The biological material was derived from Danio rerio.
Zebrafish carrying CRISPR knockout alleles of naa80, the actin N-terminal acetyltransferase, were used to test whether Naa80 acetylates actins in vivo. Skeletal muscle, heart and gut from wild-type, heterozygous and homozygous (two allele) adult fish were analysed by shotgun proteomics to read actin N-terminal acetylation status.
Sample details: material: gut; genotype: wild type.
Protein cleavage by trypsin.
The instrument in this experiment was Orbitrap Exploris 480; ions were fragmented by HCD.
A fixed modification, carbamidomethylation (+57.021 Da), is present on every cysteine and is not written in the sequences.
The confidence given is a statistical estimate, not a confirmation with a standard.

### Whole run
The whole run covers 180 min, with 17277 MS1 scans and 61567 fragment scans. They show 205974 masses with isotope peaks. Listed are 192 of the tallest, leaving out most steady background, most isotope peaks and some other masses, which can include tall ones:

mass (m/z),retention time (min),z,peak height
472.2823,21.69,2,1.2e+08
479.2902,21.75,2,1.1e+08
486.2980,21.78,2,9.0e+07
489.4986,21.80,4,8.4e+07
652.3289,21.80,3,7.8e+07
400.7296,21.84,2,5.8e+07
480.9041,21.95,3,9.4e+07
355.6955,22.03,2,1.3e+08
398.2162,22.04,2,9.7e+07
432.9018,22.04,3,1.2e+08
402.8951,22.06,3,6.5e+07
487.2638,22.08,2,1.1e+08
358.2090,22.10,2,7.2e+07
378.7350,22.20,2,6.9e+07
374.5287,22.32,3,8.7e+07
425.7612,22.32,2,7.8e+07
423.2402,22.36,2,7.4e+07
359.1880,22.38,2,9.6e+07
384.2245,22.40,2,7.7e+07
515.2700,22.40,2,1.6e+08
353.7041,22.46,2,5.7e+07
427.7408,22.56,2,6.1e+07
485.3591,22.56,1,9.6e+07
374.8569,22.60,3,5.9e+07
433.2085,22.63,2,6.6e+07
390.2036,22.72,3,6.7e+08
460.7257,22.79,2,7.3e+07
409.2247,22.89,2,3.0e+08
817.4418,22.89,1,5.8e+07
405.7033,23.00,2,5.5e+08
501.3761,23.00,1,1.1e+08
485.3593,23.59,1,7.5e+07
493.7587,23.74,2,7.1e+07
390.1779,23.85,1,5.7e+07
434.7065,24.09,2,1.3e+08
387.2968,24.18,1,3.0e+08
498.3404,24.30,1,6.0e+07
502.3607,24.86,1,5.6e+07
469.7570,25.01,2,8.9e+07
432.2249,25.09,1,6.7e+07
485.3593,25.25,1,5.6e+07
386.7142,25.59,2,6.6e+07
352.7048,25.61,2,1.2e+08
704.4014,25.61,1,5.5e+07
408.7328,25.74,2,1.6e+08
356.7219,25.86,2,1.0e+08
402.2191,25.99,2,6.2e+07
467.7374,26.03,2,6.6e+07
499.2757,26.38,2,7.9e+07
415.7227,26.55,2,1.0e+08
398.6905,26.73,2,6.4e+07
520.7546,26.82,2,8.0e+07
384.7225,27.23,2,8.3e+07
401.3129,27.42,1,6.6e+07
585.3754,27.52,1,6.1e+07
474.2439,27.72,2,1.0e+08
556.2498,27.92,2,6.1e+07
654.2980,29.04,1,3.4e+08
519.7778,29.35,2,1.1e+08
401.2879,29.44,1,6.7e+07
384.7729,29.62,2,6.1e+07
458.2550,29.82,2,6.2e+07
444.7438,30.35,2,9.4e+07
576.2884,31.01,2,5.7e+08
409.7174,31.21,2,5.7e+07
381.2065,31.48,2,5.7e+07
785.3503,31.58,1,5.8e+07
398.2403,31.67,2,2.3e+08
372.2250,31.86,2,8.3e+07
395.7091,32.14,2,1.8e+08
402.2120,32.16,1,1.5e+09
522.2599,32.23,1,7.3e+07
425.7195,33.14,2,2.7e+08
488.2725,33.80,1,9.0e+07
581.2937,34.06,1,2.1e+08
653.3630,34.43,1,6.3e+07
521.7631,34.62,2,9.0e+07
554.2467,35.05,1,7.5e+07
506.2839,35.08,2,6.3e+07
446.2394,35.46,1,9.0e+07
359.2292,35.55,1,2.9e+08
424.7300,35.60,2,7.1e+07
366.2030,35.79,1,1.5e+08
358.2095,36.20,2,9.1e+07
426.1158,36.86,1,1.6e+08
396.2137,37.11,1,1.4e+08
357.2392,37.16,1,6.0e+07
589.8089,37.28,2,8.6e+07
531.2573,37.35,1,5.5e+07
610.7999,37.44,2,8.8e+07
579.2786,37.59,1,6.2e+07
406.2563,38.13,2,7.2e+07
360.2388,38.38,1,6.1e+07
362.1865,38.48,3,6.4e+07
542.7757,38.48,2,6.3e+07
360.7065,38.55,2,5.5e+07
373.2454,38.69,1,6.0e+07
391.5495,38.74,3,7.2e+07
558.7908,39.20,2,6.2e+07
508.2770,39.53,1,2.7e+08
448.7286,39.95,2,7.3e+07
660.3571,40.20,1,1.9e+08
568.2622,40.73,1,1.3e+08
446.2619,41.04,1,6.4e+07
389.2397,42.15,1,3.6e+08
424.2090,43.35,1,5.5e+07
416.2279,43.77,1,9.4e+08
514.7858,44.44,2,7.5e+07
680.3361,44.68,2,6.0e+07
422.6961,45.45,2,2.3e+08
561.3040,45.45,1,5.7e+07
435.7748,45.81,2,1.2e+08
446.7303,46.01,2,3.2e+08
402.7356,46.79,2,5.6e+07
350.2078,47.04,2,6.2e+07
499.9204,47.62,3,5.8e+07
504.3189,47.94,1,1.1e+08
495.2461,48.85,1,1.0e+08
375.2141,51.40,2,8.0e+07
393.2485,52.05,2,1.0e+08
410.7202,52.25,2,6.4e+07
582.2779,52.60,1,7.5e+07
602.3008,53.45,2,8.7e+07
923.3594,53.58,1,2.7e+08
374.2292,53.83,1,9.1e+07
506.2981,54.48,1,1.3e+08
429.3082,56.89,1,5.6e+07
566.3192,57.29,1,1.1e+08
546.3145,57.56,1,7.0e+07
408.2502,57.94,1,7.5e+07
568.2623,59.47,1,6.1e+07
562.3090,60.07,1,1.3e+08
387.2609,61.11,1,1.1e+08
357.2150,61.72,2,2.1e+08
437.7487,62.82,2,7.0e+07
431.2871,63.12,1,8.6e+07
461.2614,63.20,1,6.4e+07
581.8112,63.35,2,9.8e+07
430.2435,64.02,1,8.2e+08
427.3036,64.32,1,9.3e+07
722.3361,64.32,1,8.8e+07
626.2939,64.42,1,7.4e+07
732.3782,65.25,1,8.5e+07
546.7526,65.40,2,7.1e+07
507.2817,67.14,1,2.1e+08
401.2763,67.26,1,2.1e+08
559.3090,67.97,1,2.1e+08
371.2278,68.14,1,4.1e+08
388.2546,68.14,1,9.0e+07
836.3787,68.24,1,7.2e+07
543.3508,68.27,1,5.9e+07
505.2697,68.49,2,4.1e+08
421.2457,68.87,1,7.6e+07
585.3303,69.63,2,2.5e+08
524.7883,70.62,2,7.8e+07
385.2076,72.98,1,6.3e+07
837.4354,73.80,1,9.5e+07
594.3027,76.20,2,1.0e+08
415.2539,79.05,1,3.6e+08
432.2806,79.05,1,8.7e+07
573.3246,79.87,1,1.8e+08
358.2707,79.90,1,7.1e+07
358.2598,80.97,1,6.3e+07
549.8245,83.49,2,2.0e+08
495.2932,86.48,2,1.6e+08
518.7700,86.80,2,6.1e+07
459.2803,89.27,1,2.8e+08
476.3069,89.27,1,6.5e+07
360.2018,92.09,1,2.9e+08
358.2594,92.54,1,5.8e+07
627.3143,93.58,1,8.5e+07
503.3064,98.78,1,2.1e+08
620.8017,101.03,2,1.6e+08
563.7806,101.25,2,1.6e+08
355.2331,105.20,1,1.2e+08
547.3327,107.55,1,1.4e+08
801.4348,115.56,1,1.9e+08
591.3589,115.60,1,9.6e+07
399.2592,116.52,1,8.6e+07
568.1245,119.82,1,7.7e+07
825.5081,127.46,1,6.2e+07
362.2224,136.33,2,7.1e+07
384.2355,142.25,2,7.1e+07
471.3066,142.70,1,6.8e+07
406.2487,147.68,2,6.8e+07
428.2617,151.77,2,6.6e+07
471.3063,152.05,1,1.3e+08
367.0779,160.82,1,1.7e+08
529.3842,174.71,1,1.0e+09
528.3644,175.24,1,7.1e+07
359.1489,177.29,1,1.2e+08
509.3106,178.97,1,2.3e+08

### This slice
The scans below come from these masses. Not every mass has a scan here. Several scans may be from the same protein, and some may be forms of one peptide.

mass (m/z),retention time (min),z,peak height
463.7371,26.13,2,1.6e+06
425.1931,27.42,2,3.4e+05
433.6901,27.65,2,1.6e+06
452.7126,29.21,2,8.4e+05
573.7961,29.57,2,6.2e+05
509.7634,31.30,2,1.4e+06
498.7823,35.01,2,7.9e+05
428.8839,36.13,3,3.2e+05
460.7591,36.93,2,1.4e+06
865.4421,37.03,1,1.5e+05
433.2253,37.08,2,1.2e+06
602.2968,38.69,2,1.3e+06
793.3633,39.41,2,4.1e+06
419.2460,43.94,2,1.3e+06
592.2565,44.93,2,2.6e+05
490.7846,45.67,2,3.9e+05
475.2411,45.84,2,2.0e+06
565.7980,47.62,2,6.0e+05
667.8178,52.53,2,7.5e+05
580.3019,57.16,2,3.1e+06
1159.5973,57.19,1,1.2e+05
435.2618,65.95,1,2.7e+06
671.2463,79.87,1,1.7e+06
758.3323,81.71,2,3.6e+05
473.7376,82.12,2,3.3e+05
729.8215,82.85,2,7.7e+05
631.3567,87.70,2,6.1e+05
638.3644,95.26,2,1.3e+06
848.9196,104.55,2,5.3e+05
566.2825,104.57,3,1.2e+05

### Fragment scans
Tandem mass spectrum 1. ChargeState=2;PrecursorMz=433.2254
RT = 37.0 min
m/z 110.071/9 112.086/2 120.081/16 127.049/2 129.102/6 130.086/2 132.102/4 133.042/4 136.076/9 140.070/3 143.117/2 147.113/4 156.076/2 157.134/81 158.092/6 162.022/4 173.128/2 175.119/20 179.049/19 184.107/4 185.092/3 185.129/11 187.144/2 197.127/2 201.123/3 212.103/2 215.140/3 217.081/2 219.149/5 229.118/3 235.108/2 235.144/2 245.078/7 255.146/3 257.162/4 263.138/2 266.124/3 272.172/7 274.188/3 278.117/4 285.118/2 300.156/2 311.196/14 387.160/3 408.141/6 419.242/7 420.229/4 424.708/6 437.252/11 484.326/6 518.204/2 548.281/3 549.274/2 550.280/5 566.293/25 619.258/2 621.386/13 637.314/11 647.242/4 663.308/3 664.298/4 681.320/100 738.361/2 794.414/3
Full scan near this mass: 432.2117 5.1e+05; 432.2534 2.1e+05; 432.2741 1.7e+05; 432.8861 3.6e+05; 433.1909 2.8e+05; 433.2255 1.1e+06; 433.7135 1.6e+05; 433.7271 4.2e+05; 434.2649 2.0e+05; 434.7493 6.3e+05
Assigned peaks:
| m/z | ion |
|---|---|
| 112.086 | imm R-NH3 |
| 136.076 | imm Y |
| 157.134 | a(2) |
| 158.092 | y(1)-NH3 |
| 175.119 | y(1) |
| 185.129 | b(2) |
| 201.123 | int(ID-CO) |
| 217.081 | int(DE-CO) |
| 229.118 | int(ID) |
| 235.144 | int(YV-CO) |
| 245.078 | int(DE) |
| 257.162 | y(2)-NH3 |
| 263.138 | int(YV) |
| 274.188 | y(2) |
| 300.156 | b(3) |
| 408.141 | int(DEY) |
| 419.242 | y(3)-H2O |
| 420.229 | y(3)-NH3 |
| 424.708 | parent-NH3++ |
| 437.252 | y(3) |
| 548.281 | y(4)-H2O |
| 566.293 | y(4) |
| 663.308 | y(5)-H2O |
| 664.298 | y(5)-NH3 |
| 681.320 | y(5) |
Possible peptides:
1. AIDEYVR: probable
Source protein: All-trans-retinol 13,14-reductase (retsat, Q5BLE8)

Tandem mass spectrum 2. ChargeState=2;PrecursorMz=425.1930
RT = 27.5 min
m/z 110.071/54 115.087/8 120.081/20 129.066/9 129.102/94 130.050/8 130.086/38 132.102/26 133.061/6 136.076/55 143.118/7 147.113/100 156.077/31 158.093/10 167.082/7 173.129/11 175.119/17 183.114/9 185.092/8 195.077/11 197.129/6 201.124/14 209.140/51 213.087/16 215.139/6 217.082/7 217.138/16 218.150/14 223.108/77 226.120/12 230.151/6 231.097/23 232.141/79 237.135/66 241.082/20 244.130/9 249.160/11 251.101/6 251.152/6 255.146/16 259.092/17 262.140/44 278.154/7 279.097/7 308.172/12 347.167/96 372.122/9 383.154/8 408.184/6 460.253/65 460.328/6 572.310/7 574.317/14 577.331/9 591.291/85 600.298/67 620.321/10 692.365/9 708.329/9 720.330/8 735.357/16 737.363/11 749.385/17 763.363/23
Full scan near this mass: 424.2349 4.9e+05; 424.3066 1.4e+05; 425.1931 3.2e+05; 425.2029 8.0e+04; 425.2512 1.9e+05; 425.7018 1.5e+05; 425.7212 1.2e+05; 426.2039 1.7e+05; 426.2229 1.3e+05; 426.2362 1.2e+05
Assigned peaks:
| m/z | ion |
|---|---|
| 158.093 | y(1)-NH3 |
| 175.119 | y(1) |
| 231.097 | a(2) |
| 232.141 | y(2) |
| 241.082 | b(2)-H2O |
| 259.092 | b(2) |
| 347.167 | y(3) |
| 372.122 | b(3)-H2O |
| 460.253 | y(4) |
| 591.291 | y(5) |
| 720.330 | y(6) |
Possible peptides:
1. EEMIDGR: confident
Source protein: Glycerol-3-phosphate dehydrogenase [NAD(+)] (gpd1c, Q7T3H5)

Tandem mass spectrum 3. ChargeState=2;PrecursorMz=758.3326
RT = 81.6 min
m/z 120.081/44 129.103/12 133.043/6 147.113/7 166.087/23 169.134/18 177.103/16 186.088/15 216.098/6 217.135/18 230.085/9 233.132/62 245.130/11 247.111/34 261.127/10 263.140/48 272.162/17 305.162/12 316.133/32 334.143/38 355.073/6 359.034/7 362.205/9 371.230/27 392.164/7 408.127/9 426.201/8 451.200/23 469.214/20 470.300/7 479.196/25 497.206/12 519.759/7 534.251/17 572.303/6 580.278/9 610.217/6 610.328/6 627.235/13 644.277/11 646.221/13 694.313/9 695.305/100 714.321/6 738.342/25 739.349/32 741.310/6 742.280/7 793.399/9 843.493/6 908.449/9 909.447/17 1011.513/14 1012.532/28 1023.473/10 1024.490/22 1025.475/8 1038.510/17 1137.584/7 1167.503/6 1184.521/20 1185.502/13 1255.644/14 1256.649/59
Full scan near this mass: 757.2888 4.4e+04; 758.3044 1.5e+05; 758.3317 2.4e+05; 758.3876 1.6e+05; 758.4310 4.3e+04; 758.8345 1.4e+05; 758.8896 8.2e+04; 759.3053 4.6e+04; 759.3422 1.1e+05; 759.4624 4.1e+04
Assigned peaks:
| m/z | ion |
|---|---|
| 120.081 | imm F |
| 129.103 | y(1)-H2O |
| 133.043 | imm C(cam) |
| 147.113 | y(1) |
| 186.088 | b(3) |
| 362.205 | y(3) |
| 534.251 | y(5) |
| 738.342 | y(7) |
| 908.449 | y(9) |
| 1023.473 | y(10) |
Possible peptides:
1. GAGFCDGLGFGDNTK: probable
Source protein: Glycerol-3-phosphate dehydrogenase [NAD(+)] (gpd1c, Q7T3H5)

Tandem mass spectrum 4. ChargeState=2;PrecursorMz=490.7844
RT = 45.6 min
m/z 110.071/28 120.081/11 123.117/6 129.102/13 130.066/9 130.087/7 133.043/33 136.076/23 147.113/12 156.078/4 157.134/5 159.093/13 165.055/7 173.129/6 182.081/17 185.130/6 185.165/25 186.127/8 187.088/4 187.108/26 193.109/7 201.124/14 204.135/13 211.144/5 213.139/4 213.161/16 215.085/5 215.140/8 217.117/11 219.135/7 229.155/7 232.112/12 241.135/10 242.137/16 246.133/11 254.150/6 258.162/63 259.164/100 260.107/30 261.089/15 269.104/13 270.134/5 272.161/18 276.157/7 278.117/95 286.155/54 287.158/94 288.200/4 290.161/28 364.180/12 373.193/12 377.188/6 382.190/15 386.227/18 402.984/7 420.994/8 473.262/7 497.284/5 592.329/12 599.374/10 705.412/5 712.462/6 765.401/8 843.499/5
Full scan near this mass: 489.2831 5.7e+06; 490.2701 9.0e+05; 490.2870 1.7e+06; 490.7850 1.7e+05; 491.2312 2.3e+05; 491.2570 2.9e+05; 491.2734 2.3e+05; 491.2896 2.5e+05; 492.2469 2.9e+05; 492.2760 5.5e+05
Assigned peaks:
| m/z | ion |
|---|---|
| 110.071 | imm H |
| 129.102 | y(1)-H2O |
| 130.087 | y(1)-NH3 |
| 147.113 | y(1) |
| 269.104 | b(2) |
| 276.157 | y(2) |
| 364.180 | b(3)-H2O |
| 382.190 | b(3) |
| 592.329 | b(5) |
| 599.374 | y(5) |
| 705.412 | b(6) |
| 712.462 | y(6) |
| 843.499 | y(7) |
Possible peptides:
1. HMIPIIEK: probable
Source protein: All-trans-retinol 13,14-reductase (retsat, Q5BLE8)

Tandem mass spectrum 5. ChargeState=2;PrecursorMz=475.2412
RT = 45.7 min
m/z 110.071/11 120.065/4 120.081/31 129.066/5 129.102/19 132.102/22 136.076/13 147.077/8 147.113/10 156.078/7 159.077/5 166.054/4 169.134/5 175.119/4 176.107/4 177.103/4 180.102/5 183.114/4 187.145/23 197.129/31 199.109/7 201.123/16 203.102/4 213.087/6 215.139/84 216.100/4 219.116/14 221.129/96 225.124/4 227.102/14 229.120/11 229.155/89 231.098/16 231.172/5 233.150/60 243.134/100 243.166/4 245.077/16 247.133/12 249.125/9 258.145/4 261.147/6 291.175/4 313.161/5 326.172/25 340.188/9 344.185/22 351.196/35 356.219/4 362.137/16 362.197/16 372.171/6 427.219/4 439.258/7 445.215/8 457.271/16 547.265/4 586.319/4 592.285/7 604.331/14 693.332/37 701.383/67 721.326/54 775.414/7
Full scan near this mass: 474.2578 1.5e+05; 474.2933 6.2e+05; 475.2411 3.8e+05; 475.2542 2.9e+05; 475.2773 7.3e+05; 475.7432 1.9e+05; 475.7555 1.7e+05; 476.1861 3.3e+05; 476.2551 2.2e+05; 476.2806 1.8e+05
Assigned peaks:
| m/z | ion |
|---|---|
| 120.081 | imm F |
| 132.102 | y(1) |
| 147.077 | a(2) |
| 229.155 | y(2) |
| 340.188 | y(3)-H2O |
| 445.215 | b(4) |
| 547.265 | int(NRFE) |
| 592.285 | b(5) |
| 693.332 | a(6) |
| 721.326 | b(6) |
| 775.414 | y(6) |
Possible peptides:
1. SSNRFEPL: confident
Source protein: Glycerol-3-phosphate dehydrogenase [NAD(+)] (gpd1c, Q7T3H5)

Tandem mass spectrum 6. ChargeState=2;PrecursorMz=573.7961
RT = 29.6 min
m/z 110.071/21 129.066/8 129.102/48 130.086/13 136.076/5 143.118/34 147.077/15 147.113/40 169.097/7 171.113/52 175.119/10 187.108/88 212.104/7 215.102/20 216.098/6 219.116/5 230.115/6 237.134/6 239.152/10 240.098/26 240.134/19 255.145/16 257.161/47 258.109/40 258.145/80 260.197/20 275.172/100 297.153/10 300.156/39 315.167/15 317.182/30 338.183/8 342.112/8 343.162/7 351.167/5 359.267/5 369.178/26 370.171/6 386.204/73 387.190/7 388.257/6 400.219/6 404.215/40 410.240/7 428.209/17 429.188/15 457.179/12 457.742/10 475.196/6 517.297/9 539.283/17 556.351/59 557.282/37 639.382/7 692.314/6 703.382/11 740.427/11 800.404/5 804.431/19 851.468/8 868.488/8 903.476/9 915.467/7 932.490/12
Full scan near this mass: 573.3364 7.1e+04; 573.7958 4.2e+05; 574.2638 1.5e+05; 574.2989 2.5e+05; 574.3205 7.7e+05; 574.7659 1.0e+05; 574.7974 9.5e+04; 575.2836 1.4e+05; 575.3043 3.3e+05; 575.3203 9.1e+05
Assigned peaks:
| m/z | ion |
|---|---|
| 129.102 | y(1)-H2O |
| 130.086 | y(1)-NH3 |
| 147.113 | y(1) |
| 187.108 | a(2) |
| 215.102 | b(2) |
| 257.161 | y(2)-H2O |
| 258.145 | y(2)-NH3 |
| 275.172 | y(2) |
| 315.167 | a(3) |
| 343.162 | b(3) |
| 388.257 | y(3) |
| 410.240 | int(PAIQ) |
| 457.742 | y(8)-H2O++ |
| 556.351 | y(5) |
| 639.382 | y(6)-CH4SO |
| 703.382 | y(6) |
| 740.427 | y(7)-CH4SO |
| 804.431 | y(7) |
| 868.488 | y(8)-CH4SO |
| 915.467 | y(8)-NH3 |
| 932.490 | y(8) |
Possible peptides:
1. DVQTM(ox)PAIQK: confident
Source protein: All-trans-retinol 13,14-reductase (retsat, Q5BLE8)

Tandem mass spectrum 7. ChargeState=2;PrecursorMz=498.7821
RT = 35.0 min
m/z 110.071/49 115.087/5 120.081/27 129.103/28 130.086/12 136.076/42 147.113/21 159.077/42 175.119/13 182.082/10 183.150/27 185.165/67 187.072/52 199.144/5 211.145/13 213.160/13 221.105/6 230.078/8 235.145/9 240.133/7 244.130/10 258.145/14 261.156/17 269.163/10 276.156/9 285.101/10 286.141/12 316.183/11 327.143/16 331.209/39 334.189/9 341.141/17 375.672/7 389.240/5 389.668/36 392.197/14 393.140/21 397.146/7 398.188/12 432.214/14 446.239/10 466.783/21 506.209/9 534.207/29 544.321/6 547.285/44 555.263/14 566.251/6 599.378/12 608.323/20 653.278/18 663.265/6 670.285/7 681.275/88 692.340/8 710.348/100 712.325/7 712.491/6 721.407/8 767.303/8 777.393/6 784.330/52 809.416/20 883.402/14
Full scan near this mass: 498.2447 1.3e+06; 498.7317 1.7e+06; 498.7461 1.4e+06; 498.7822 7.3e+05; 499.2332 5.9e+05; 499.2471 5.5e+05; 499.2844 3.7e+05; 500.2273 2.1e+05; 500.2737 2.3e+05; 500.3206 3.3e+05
Relative to scan 4, this peptide measures about 16.00 Da heavier. The peaks in common include scan 4's y(1), y(2) and y(5). Shifted by that mass: scan 4's b(2) to 285.101, b(3) to 398.188, b(5) to 608.323, b(6) to 721.407.
Assigned peaks:
| m/z | ion |
|---|---|
| 110.071 | imm H |
| 129.103 | y(1)-H2O |
| 130.086 | y(1)-NH3 |
| 147.113 | y(1) |
| 221.105 | b(2)-CH4SO |
| 258.145 | y(2)-H2O |
| 276.156 | y(2) |
| 285.101 | b(2) |
| 334.189 | b(3)-CH4SO |
| 389.240 | y(3) |
| 398.188 | b(3) |
| 466.783 | parent-CH4SO++ |
| 599.378 | y(5) |
| 608.323 | b(5) |
| 721.407 | b(6) |
Possible peptides:
1. HM(ox)IPIIEK: likely
Source protein: All-trans-retinol 13,14-reductase (retsat, Q5BLE8), if the peptide is right

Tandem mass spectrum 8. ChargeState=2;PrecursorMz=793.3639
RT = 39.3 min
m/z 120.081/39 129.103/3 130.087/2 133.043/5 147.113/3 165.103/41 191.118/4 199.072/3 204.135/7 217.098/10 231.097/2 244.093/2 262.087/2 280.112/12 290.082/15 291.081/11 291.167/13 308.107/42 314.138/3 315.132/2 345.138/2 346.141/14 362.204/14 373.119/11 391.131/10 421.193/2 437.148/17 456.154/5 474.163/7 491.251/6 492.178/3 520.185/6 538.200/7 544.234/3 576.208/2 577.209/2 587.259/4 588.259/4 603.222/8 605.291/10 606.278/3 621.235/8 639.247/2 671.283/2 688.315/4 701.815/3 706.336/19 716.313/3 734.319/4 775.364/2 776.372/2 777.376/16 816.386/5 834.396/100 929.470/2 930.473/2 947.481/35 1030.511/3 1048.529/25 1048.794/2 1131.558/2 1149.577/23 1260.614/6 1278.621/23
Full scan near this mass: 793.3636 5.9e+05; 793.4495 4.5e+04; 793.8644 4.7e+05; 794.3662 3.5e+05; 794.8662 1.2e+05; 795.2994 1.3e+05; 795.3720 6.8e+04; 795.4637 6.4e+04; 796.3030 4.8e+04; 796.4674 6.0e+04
Assigned peaks:
| m/z | ion |
|---|---|
| 120.081 | imm F |
| 129.103 | y(1)-H2O |
| 130.087 | y(1)-NH3 |
| 133.043 | imm C(cam) |
| 147.113 | y(1) |
| 204.135 | y(2) |
| 231.097 | int(ET) |
| 244.093 | int(NE) |
| 262.087 | int(CE-CO) |
| 280.112 | a(2) |
| 290.082 | int(CE) |
| 291.167 | y(3) |
| 308.107 | b(2) |
| 315.132 | int(NEA) |
| 362.204 | y(4) |
| 373.119 | int(CET-H2O) |
| 391.131 | int(CET) |
| 437.148 | b(3) |
| 491.251 | y(5) |
| 492.178 | int(CETT) |
| 520.185 | b(4)-H2O |
| 538.200 | b(4) |
| 588.259 | y(6)-NH3 |
| 605.291 | y(6) |
| 621.235 | b(5)-H2O |
| 639.247 | b(5) |
| 706.336 | y(7) |
| 734.319 | b(6)-H2O |
| 777.376 | y(8) |
| 816.386 | y(9)-H2O |
| 834.396 | y(9) |
| 929.470 | y(10)-H2O |
| 930.473 | y(10)-H2O isotope |
| 947.481 | y(10) |
| 1030.511 | y(11)-H2O |
| 1048.529 | y(11) |
| 1131.558 | y(12)-H2O |
| 1149.577 | y(12) |
| 1260.614 | y(13)-H2O |
| 1278.621 | y(13) |
Possible peptides:
1. FCETTIGATNEASGK: confident
Source protein: Glycerol-3-phosphate dehydrogenase [NAD(+)] (gpd1c, Q7T3H5)

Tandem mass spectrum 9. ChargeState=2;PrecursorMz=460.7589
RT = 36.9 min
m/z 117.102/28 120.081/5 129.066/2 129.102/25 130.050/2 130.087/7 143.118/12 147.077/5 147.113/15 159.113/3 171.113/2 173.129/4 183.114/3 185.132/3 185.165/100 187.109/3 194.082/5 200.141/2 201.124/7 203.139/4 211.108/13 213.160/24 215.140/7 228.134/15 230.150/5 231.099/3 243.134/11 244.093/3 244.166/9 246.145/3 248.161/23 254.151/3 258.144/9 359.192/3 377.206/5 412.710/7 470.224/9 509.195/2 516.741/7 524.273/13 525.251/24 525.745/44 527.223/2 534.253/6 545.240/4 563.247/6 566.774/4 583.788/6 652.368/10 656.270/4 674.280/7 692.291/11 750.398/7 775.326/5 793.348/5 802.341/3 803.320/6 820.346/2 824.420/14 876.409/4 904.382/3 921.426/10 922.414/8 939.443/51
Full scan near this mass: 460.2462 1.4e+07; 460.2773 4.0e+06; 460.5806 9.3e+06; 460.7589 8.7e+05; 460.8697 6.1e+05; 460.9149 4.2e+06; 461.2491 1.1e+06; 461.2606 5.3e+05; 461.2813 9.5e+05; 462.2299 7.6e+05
Assigned peaks: none
Possible peptides: not identified

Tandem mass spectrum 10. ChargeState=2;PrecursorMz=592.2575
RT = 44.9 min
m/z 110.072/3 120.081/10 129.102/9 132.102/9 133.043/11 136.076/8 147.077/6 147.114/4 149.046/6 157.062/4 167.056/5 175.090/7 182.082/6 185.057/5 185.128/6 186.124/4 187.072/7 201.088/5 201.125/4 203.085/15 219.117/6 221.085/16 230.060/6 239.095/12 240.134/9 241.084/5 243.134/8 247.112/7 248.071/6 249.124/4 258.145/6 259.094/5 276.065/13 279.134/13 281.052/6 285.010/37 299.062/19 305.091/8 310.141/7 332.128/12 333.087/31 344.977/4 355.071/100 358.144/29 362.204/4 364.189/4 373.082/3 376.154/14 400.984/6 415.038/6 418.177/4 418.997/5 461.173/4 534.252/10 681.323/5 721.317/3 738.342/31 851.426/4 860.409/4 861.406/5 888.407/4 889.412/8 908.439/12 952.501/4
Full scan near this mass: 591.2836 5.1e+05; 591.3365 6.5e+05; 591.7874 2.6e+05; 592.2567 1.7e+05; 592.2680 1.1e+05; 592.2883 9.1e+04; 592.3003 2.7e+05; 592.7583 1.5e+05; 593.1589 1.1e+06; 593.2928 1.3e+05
Compared with scan 3, this peptide measures about 332.15 Da lighter. Shared peaks include that scan's y(1), y(3), y(5) and y(7).
Assigned peaks:
| m/z | ion |
|---|---|
| 120.081 | imm F |
| 129.102 | y(1)-H2O |
| 133.043 | a(1) |
| 147.114 | y(1) |
| 248.071 | a(2) |
| 276.065 | b(2) |
| 305.091 | a(3) |
| 333.087 | b(3) |
| 362.204 | y(3) |
| 534.252 | y(5) |
| 681.323 | y(6) |
| 721.317 | y(7)-NH3 |
| 738.342 | y(7) |
| 851.426 | y(8) |
Possible peptides:
1. CDGLGFGDNTK: confident
Source protein: Glycerol-3-phosphate dehydrogenase [NAD(+)] (gpd1c, Q7T3H5)

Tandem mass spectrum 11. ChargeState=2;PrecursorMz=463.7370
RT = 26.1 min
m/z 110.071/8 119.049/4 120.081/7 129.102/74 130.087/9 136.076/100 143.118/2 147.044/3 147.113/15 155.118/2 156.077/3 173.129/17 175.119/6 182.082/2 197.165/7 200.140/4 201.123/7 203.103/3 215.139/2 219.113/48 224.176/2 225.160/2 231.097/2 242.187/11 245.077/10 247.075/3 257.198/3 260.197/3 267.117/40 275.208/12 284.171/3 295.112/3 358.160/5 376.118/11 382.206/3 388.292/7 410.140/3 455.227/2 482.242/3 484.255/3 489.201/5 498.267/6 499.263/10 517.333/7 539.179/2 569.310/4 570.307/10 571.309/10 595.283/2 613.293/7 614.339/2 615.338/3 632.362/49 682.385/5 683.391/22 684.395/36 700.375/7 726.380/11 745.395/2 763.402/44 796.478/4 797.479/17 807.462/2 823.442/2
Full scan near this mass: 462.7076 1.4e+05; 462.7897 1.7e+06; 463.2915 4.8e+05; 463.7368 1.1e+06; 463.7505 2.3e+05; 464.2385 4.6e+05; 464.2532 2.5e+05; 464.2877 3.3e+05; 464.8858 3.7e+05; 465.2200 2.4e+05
Assigned peaks:
| m/z | ion |
|---|---|
| 129.102 | y(1)-H2O |
| 130.087 | y(1)-NH3 |
| 136.076 | imm Y |
| 147.113 | y(1) |
| 242.187 | int(LK) |
| 245.077 | int(DE) |
| 247.075 | int(MD) |
| 257.198 | y(2)-H2O |
| 267.117 | a(2) |
| 275.208 | y(2) |
| 295.112 | b(2) |
| 358.160 | int(DEL) |
| 376.118 | int(MDE) |
| 382.206 | y(6)++ |
| 388.292 | y(3) |
| 410.140 | b(3) |
| 455.227 | parent-NH3++ |
| 489.201 | int(MDEL) |
| 517.333 | y(4) |
| 539.179 | b(4) |
| 615.338 | y(5)-NH3 |
| 632.362 | y(5) |
| 745.395 | y(6)-H2O |
| 763.402 | y(6) |
Possible peptides:
1. YMDELKK: probable
Source protein: All-trans-retinol 13,14-reductase (retsat, Q5BLE8)

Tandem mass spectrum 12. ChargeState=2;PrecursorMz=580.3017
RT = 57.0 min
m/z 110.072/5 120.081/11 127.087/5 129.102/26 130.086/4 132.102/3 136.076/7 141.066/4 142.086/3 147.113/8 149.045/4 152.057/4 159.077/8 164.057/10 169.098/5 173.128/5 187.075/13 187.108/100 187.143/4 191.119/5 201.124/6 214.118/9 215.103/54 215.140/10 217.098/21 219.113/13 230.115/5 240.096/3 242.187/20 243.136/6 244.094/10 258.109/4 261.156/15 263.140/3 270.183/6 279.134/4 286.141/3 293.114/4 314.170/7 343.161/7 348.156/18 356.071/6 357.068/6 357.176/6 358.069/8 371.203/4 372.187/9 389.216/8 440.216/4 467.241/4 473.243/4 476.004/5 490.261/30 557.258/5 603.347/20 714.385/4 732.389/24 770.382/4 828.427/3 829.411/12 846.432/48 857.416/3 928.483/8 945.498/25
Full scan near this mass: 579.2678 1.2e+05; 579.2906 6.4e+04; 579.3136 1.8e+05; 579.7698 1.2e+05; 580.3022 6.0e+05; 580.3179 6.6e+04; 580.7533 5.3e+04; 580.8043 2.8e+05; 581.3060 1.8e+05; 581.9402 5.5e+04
Assigned peaks:
| m/z | ion |
|---|---|
| 129.102 | y(1)-H2O |
| 130.086 | y(1)-NH3 |
| 147.113 | y(1) |
| 187.108 | a(2) |
| 187.143 | int(LT-CO) |
| 214.118 | int(VN) |
| 215.103 | b(2) |
| 215.140 | int(LT) |
| 230.115 | int(TQ) |
| 243.136 | int(EL) |
| 244.094 | int(NE) |
| 261.156 | y(2) |
| 314.170 | b(3) |
| 343.161 | int(VNE) |
| 357.176 | int(NEL) |
| 371.203 | y(3)-H2O |
| 372.187 | y(3)-NH3 |
| 389.216 | y(3) |
| 490.261 | y(4) |
| 557.258 | b(5) |
| 603.347 | y(5) |
| 714.385 | y(6)-H2O |
| 732.389 | y(6) |
| 828.427 | y(7)-H2O |
| 829.411 | y(7)-NH3 |
| 846.432 | y(7) |
| 945.498 | y(8) |
Possible peptides:
1. DVVNELTQNK: confident
Source protein: All-trans-retinol 13,14-reductase (retsat, Q5BLE8)

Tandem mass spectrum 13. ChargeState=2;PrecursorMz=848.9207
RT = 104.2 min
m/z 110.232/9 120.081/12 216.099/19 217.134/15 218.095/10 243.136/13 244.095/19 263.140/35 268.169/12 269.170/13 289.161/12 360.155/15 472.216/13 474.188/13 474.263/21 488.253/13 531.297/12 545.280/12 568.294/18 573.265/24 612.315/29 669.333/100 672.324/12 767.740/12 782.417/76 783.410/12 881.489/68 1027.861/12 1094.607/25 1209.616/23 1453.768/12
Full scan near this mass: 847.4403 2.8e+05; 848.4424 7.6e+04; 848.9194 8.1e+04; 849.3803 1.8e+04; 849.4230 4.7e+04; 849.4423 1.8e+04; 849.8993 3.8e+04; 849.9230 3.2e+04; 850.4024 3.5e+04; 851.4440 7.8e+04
Assigned peaks:
| m/z | ion |
|---|---|
| 120.081 | imm F |
| 216.099 | a(2) |
| 244.095 | b(2) |
| 268.169 | int(IGP) |
| 289.161 | y(2) |
| 360.155 | int(PFD) |
| 612.315 | y(5) |
| 669.333 | y(6) |
| 782.417 | y(7) |
| 881.489 | y(8) |
| 1094.607 | y(10) |
| 1209.616 | y(11) |
| 1453.768 | y(13) |
Possible peptides:
1. ENPFDNVVIGPPENR: confident
Source protein: All-trans-retinol 13,14-reductase (retsat, Q5BLE8)

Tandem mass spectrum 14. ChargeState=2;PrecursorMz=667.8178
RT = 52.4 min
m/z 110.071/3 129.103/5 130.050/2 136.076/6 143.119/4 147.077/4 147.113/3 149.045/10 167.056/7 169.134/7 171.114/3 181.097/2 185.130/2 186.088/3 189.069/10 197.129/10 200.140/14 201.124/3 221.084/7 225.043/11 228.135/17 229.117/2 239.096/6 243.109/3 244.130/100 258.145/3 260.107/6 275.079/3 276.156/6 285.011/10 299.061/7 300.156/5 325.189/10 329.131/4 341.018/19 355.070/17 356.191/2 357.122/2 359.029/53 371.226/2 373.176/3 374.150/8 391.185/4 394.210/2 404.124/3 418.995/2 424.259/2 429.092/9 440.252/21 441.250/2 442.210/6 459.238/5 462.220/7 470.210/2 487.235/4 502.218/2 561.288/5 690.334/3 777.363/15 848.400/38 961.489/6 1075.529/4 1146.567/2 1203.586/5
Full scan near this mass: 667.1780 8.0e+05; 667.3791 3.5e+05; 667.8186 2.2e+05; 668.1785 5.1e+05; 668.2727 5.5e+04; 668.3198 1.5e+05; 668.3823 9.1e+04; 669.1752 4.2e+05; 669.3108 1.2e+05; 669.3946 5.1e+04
Assigned peaks:
| m/z | ion |
|---|---|
| 129.103 | y(1)-H2O |
| 147.113 | y(1) |
| 189.069 | b(2) |
| 243.109 | int(GAN) |
| 258.145 | y(2)-H2O |
| 260.107 | b(3) |
| 276.156 | y(2) |
| 300.156 | int(EVA) |
| 356.191 | int(GANI) |
| 357.122 | b(4)-NH3 |
| 373.176 | y(3)-H2O |
| 374.150 | b(4) |
| 391.185 | y(3) |
| 459.238 | a(5) |
| 462.220 | y(4) |
| 470.210 | b(5)-NH3 |
| 487.235 | b(5) |
| 561.288 | y(5) |
| 690.334 | y(6) |
| 777.363 | y(7) |
| 848.400 | y(8) |
| 961.489 | y(9) |
| 1075.529 | y(10) |
| 1146.567 | y(11) |
| 1203.586 | y(12) |
Possible peptides:
1. MGANIASEVADEK: confident
Source protein: Glycerol-3-phosphate dehydrogenase [NAD(+)] (gpd1c, Q7T3H5)

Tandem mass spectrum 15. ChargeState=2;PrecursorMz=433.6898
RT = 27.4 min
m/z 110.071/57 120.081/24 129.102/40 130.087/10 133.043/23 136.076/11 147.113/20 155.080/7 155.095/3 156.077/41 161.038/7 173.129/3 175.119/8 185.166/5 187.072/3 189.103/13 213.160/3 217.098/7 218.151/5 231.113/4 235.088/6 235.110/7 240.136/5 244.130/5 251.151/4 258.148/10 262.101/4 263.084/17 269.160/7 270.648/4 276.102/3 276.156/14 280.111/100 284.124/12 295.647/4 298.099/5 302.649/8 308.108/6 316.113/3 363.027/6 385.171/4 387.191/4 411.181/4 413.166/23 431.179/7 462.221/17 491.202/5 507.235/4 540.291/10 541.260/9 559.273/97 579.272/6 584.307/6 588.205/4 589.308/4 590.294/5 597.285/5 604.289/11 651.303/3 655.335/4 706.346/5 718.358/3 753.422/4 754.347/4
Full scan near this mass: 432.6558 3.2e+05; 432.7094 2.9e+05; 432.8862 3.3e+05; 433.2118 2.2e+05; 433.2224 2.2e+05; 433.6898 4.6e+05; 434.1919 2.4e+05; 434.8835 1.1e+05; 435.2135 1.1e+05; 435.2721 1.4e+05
Assigned peaks:
| m/z | ion |
|---|---|
| 120.081 | imm F |
| 129.102 | y(1)-H2O |
| 130.087 | y(1)-NH3 |
| 133.043 | a(1) |
| 147.113 | y(1) |
| 187.072 | int(GE) |
| 258.148 | y(2)-H2O |
| 276.156 | y(2) |
| 280.111 | a(2) |
| 284.124 | int(PGE) |
| 308.108 | b(2) |
| 316.113 | int(GEE) |
| 387.191 | y(3)-H2O |
| 413.166 | int(PGEE) |
| 462.221 | y(4) |
| 541.260 | y(5)-H2O |
| 559.273 | y(5) |
| 706.346 | y(6) |
Possible peptides:
1. CFPGEEK: confident
Source protein: All-trans-retinol 13,14-reductase (retsat, Q5BLE8)

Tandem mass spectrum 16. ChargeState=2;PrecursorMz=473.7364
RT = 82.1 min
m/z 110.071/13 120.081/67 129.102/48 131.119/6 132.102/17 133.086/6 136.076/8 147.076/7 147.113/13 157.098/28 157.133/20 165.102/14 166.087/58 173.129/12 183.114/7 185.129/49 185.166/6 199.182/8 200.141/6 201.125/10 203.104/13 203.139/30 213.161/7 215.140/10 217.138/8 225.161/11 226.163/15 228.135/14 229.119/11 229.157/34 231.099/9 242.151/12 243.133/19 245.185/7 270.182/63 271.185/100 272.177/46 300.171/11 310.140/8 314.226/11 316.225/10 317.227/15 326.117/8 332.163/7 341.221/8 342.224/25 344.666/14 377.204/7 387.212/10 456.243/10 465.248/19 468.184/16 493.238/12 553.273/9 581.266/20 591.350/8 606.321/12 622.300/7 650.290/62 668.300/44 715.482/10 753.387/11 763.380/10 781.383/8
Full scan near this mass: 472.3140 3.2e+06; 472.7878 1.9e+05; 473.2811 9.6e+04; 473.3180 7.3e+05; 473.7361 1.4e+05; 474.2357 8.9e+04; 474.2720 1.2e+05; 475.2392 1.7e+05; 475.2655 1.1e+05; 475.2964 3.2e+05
Assigned peaks:
| m/z | ion |
|---|---|
| 110.071 | imm H |
| 120.081 | imm F |
| 166.087 | y(1) |
| 468.184 | b(5) |
| 553.273 | a(6) |
| 581.266 | b(6) |
| 650.290 | b(7)-H2O |
| 668.300 | b(7) |
| 753.387 | a(8) |
| 763.380 | b(8)-H2O |
| 781.383 | b(8) |
Possible peptides:
1. HGESGLSIF: confident
Source protein: a variant or close relative of All-trans-retinol 13,14-reductase (retsat, Q5BLE8)

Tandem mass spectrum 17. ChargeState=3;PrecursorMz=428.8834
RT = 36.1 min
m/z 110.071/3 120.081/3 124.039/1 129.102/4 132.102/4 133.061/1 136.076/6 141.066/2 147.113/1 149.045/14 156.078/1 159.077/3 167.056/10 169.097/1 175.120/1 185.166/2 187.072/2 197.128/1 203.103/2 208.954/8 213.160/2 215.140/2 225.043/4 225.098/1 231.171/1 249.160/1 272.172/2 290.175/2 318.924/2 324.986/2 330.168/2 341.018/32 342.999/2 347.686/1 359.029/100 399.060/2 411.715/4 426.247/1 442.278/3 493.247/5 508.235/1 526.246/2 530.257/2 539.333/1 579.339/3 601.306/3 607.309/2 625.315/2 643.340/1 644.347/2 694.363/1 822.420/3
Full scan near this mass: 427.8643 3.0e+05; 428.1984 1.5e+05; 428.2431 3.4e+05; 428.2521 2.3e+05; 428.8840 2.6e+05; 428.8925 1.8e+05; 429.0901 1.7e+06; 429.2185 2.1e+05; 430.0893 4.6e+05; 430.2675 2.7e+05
Assigned peaks:
| m/z | ion |
|---|---|
| 110.071 | imm H |
| 136.076 | imm Y |
| 159.077 | a(2) |
| 175.120 | y(1) |
| 187.072 | b(2) |
| 272.172 | y(2) |
| 290.175 | y(5)++ |
| 347.686 | y(6)++ |
| 411.715 | y(8)++ |
| 442.278 | y(4) |
| 493.247 | y(9)++ |
| 579.339 | y(5) |
| 694.363 | y(6) |
| 822.420 | y(8) |
Possible peptides:
1. GEIYGADHGIPR: confident
Source protein: All-trans-retinol 13,14-reductase (retsat, Q5BLE8)

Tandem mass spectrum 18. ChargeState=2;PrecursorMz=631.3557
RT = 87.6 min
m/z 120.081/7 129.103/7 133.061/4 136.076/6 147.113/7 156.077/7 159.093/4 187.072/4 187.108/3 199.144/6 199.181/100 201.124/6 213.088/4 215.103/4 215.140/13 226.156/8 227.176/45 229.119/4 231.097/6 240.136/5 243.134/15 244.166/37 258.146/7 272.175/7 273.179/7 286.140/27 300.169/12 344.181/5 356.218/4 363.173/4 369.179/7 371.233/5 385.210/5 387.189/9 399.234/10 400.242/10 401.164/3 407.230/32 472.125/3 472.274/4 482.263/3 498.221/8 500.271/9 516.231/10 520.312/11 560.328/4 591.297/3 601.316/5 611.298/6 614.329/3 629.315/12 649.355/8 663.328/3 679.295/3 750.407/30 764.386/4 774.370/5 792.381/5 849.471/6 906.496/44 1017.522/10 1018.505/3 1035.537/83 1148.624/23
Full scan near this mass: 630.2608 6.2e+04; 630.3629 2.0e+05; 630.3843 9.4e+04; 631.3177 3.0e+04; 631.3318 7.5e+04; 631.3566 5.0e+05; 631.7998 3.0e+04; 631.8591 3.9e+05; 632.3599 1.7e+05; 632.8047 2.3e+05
Assigned peaks:
| m/z | ion |
|---|---|
| 129.103 | y(1)-H2O |
| 136.076 | imm Y |
| 147.113 | y(1) |
| 187.072 | int(EG) |
| 199.181 | a(2) |
| 201.124 | int(VT) |
| 213.088 | int(TE-H2O) |
| 215.140 | int(LE-CO) |
| 226.156 | y(2)-H2O |
| 227.176 | b(2) |
| 231.097 | int(TE) |
| 240.136 | int(GVT-H2O) |
| 243.134 | int(LE) |
| 244.166 | y(2) |
| 258.146 | int(GVT) |
| 286.140 | int(EGV) |
| 344.181 | int(TEI) |
| 356.218 | b(3) |
| 387.189 | int(EGVT) |
| 407.230 | y(3) |
| 520.312 | y(4) |
| 649.355 | y(5) |
| 750.407 | y(6) |
| 849.471 | y(7) |
| 906.496 | y(8) |
| 1017.522 | y(9)-H2O |
| 1018.505 | y(9)-NH3 |
| 1035.537 | y(9) |
| 1148.624 | y(10) |
Possible peptides:
1. ILEGVTEIYPK: confident
Source protein: a variant or close relative of All-trans-retinol 13,14-reductase (retsat, Q5BLE8)

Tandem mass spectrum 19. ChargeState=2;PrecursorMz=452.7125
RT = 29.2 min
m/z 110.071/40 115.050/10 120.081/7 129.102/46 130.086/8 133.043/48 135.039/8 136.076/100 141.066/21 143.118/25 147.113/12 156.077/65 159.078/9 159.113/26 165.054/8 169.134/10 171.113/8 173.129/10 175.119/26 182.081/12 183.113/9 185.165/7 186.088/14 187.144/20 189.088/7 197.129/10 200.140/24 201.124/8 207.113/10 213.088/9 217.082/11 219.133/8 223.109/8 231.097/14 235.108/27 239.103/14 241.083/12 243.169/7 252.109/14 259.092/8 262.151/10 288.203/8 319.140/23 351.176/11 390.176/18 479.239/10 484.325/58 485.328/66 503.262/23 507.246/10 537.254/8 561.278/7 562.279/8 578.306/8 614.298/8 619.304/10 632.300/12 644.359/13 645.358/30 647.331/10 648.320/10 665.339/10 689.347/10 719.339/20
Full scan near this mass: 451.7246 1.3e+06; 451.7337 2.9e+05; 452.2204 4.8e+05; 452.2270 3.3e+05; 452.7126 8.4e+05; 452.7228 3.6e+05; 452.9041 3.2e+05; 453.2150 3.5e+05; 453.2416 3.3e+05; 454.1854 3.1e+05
Assigned peaks:
| m/z | ion |
|---|---|
| 110.071 | imm H |
| 115.050 | b(2) |
| 136.076 | imm Y |
| 156.077 | y(1) |
| 186.088 | b(3) |
| 319.140 | y(2) |
| 390.176 | y(3) |
| 503.262 | y(4) |
| 614.298 | y(5)-H2O |
| 632.300 | y(5) |
| 719.339 | y(6) |
Possible peptides:
1. GGASEIAYH: confident
Source protein: a variant or close relative of All-trans-retinol 13,14-reductase (retsat, Q5BLE8)

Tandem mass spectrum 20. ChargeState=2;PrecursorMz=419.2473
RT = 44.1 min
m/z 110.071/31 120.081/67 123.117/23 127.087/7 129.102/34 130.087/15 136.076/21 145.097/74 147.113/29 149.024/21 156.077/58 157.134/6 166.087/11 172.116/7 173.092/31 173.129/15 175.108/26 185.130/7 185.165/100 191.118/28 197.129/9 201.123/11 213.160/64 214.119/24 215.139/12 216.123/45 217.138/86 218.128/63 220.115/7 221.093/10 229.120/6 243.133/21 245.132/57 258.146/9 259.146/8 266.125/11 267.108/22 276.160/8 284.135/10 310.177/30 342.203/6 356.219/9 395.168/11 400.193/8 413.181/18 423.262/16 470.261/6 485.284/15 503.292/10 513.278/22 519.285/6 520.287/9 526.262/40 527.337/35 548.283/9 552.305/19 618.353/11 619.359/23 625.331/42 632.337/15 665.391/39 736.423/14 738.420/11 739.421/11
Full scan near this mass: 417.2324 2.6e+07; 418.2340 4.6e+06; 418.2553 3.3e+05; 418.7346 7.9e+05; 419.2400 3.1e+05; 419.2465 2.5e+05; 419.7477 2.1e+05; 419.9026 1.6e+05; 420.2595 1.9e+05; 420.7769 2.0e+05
Assigned peaks:
| m/z | ion |
|---|---|
| 110.071 | imm H |
| 156.077 | y(1) |
| 185.165 | a(2) |
| 213.160 | b(2) |
| 266.125 | y(2)-H2O |
| 267.108 | y(2)-NH3 |
| 284.135 | y(2) |
| 342.203 | int(VLE) |
| 395.168 | y(3)-H2O |
| 413.181 | y(3) |
| 470.261 | int(VLEQ) |
| 526.262 | y(4) |
| 625.331 | y(5) |
| 665.391 | b(6)-NH3 |
| 738.420 | y(6) |
Possible peptides:
1. VLVLEQH: confident
Source protein: All-trans-retinol 13,14-reductase (retsat, Q5BLE8)

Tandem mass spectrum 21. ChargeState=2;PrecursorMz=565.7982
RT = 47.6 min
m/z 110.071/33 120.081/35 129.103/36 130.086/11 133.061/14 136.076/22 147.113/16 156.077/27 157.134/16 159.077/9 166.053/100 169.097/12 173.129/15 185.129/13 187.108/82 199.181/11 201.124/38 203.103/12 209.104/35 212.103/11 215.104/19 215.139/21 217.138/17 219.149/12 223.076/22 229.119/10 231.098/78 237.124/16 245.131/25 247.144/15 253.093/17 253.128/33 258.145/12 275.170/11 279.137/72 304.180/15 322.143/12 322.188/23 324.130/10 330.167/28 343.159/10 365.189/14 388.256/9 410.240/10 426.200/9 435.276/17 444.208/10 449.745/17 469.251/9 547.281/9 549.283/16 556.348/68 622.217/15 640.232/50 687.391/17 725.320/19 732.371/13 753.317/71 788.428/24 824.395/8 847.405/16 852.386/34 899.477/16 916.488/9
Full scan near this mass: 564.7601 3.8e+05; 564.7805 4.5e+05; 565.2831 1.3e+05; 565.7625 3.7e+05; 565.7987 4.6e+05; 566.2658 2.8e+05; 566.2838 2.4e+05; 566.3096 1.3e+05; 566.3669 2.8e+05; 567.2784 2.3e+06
Relative to scan 6, the neutral mass is about 16.00 Da lighter. The peaks in common include scan 6's b(2), b(3), y(1), y(2), y(3) and y(5). Moved by the same mass: scan 6's y(6) to 687.391, y(7) to 788.428, y(8) to 916.488.
Assigned peaks:
| m/z | ion |
|---|---|
| 129.103 | y(1)-H2O |
| 130.086 | y(1)-NH3 |
| 147.113 | y(1) |
| 187.108 | a(2) |
| 215.104 | b(2) |
| 258.145 | y(2)-NH3 |
| 275.170 | y(2) |
| 343.159 | b(3) |
| 388.256 | y(3) |
| 410.240 | int(PAIQ) |
| 426.200 | b(4)-H2O |
| 444.208 | b(4) |
| 449.745 | y(8)-H2O++ |
| 556.348 | y(5) |
| 687.391 | y(6) |
| 725.320 | b(7)-H2O |
| 788.428 | y(7) |
| 899.477 | y(8)-NH3 |
| 916.488 | y(8) |
Possible peptides:
1. DVQTMPAIQK: confident
Source protein: All-trans-retinol 13,14-reductase (retsat, Q5BLE8)

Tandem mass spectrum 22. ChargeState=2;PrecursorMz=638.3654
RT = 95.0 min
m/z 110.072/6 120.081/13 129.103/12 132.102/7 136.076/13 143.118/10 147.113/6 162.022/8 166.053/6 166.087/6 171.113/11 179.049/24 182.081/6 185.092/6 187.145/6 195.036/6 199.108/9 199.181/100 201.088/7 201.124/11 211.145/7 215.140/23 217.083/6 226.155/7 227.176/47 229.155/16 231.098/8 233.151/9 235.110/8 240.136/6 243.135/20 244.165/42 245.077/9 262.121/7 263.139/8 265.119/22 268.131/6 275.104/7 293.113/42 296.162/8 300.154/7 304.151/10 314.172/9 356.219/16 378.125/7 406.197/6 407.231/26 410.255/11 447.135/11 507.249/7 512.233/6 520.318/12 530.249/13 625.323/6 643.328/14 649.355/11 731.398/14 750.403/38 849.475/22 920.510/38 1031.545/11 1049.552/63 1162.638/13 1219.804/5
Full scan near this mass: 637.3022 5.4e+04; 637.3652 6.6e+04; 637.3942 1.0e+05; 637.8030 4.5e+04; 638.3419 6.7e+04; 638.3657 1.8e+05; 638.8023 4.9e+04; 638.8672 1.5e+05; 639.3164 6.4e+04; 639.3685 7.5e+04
Assigned peaks:
| m/z | ion |
|---|---|
| 129.103 | y(1)-H2O |
| 136.076 | imm Y |
| 143.118 | int(AV-CO) |
| 147.113 | y(1) |
| 171.113 | int(AV) |
| 199.181 | a(2) |
| 201.088 | int(EA) |
| 201.124 | int(VT) |
| 215.140 | int(LE-CO) |
| 226.155 | y(2)-H2O |
| 227.176 | b(2) |
| 231.098 | int(TE) |
| 243.135 | int(LE) |
| 244.165 | y(2) |
| 296.162 | int(LEA-H2O) |
| 300.154 | int(EAV) |
| 314.172 | int(LEA) |
| 356.219 | b(3) |
| 406.197 | int(EIY) |
| 407.231 | y(3) |
| 507.249 | int(TEIY) |
| 520.318 | y(4) |
| 649.355 | y(5) |
| 750.403 | y(6) |
| 849.475 | y(7) |
| 920.510 | y(8) |
| 1031.545 | y(9)-H2O |
| 1049.552 | y(9) |
| 1162.638 | y(10) |
Possible peptides:
1. ILEAVTEIYPK: confident
Source protein: All-trans-retinol 13,14-reductase (retsat, Q5BLE8)

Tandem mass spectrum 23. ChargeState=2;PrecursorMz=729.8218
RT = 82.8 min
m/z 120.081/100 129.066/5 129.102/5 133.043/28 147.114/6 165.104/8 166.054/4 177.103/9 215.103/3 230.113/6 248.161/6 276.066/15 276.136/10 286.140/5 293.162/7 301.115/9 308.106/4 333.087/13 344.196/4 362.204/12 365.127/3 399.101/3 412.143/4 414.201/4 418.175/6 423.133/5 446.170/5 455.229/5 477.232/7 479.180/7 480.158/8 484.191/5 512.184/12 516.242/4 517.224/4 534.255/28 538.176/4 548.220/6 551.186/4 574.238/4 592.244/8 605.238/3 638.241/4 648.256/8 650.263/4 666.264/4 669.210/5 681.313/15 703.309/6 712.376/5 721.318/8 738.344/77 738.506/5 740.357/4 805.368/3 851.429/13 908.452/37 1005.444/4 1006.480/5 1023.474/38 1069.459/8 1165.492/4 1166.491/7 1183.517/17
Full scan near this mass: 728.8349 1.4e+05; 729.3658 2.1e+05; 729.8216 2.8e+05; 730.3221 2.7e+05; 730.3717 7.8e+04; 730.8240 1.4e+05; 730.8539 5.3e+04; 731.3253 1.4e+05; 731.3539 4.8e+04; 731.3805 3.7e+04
Compared with scan 3, this peptide measures about 57.02 Da lighter. Shared peaks include that scan's y(1), y(3), y(5), y(7), y(9) and y(10). Moved by the same mass: scan 3's b(3) to 129.066 (b(2) here).
Assigned peaks:
| m/z | ion |
|---|---|
| 120.081 | imm F |
| 129.066 | b(2) |
| 129.102 | y(1)-H2O |
| 133.043 | imm C(cam) |
| 147.114 | y(1) |
| 248.161 | y(2) |
| 276.066 | int(CD) |
| 276.136 | b(3) |
| 286.140 | int(DGL) |
| 308.106 | int(FC) |
| 333.087 | int(CDG) |
| 344.196 | y(3)-H2O |
| 362.204 | y(3) |
| 365.127 | int(GFC) |
| 423.133 | int(FCD) |
| 446.170 | int(CDGL) |
| 477.232 | y(4) |
| 480.158 | int(GFCD) |
| 516.242 | y(5)-H2O |
| 517.224 | y(5)-NH3 |
| 534.255 | y(5) |
| 551.186 | b(5) |
| 681.313 | y(6) |
| 721.318 | parent-NH3++ |
| 738.344 | y(7) |
| 851.429 | y(8) |
| 908.452 | y(9) |
| 1023.474 | y(10) |
| 1165.492 | y(11)-H2O |
| 1166.491 | y(11)-NH3 |
| 1183.517 | y(11) |
Possible peptides:
1. AGFCDGLGFGDNTK: confident
Source protein: Glycerol-3-phosphate dehydrogenase [NAD(+)] (gpd1c, Q7T3H5)

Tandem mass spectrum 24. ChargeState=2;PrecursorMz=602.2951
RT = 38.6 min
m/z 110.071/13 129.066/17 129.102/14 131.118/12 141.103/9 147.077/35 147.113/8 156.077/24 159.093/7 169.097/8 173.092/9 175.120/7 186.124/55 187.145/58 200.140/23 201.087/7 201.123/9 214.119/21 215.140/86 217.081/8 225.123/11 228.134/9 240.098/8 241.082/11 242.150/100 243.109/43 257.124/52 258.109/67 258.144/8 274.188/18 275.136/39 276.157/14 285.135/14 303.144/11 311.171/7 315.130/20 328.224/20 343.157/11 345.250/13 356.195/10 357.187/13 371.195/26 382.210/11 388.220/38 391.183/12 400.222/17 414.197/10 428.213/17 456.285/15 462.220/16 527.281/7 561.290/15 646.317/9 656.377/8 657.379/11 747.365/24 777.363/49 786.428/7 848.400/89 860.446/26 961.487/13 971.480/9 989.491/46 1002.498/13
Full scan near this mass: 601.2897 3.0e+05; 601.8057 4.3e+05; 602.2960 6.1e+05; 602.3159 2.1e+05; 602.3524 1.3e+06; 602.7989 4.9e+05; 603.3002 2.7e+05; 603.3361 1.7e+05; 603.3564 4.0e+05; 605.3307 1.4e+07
Relative to scan 14, the neutral mass is about 131.05 Da lighter. The peaks in common include that scan's y(1), y(2), y(3), y(4), y(5), y(7), y(8) and y(9). Moved by the same mass: scan 14's b(3) to 129.066 (b(2) here), b(4) to 243.109 (b(3) here), b(5) to 356.195 (b(4) here).
Assigned peaks:
| m/z | ion |
|---|---|
| 129.066 | b(2) |
| 129.102 | y(1)-H2O |
| 147.113 | y(1) |
| 243.109 | b(3) |
| 258.144 | y(2)-H2O |
| 276.157 | y(2) |
| 356.195 | b(4) |
| 391.183 | y(3) |
| 462.220 | y(4) |
| 561.290 | y(5) |
| 777.363 | y(7) |
| 848.400 | y(8) |
| 961.487 | y(9) |
Possible peptides:
1. GANIASEVADEK: confident
Source protein: Glycerol-3-phosphate dehydrogenase [NAD(+)] (gpd1c, Q7T3H5)

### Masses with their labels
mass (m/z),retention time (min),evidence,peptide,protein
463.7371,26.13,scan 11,YMDELKK,retsat
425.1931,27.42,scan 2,EEMIDGR,gpd1c
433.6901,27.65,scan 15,CFPGEEK,retsat
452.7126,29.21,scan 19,GGASEIAYH,a variant or close relative of retsat
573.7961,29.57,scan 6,DVQTM(ox)PAIQK,retsat
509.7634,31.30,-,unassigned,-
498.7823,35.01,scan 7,HM(ox)IPIIEK (uncertain),"retsat, if the peptide is right"
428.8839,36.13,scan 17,GEIYGADHGIPR,retsat
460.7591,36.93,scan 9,unassigned,-
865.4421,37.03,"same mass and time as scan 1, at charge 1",AIDEYVR,retsat
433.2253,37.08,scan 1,AIDEYVR,retsat
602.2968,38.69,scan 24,GANIASEVADEK,gpd1c
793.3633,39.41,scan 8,FCETTIGATNEASGK,gpd1c
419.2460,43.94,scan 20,VLVLEQH,retsat
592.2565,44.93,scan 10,CDGLGFGDNTK,gpd1c
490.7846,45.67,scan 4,HMIPIIEK,retsat
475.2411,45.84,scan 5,SSNRFEPL,gpd1c
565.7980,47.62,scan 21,DVQTMPAIQK,retsat
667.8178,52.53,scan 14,MGANIASEVADEK,gpd1c
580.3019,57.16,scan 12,DVVNELTQNK,retsat
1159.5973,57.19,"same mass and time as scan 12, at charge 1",DVVNELTQNK,retsat
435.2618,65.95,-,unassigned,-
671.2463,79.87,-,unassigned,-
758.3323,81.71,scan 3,GAGFCDGLGFGDNTK,gpd1c
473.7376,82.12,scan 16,HGESGLSIF,a variant or close relative of retsat
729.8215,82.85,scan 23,AGFCDGLGFGDNTK,gpd1c
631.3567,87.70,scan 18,ILEGVTEIYPK,a variant or close relative of retsat
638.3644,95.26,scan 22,ILEAVTEIYPK,retsat
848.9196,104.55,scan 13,ENPFDNVVIGPPENR,retsat
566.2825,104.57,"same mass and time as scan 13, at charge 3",ENPFDNVVIGPPENR,retsat

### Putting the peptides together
- Scans 1, 4, 6, 11, 12, 13, 15, 16, 17, 18, 19, 20, 21 and 22: 13 peptides of All-trans-retinol 13,14-reductase (retsat, Q5BLE8) or of its close relatives. Scan 7 may belong here too.
- Scans 2, 3, 5, 8, 10, 14, 23 and 24: 8 peptides of Glycerol-3-phosphate dehydrogenase [NAD(+)] (gpd1c, Q7T3H5). These scans cover residues 28-35, 42-48, 148-175 and 210-224 of its 349 residues.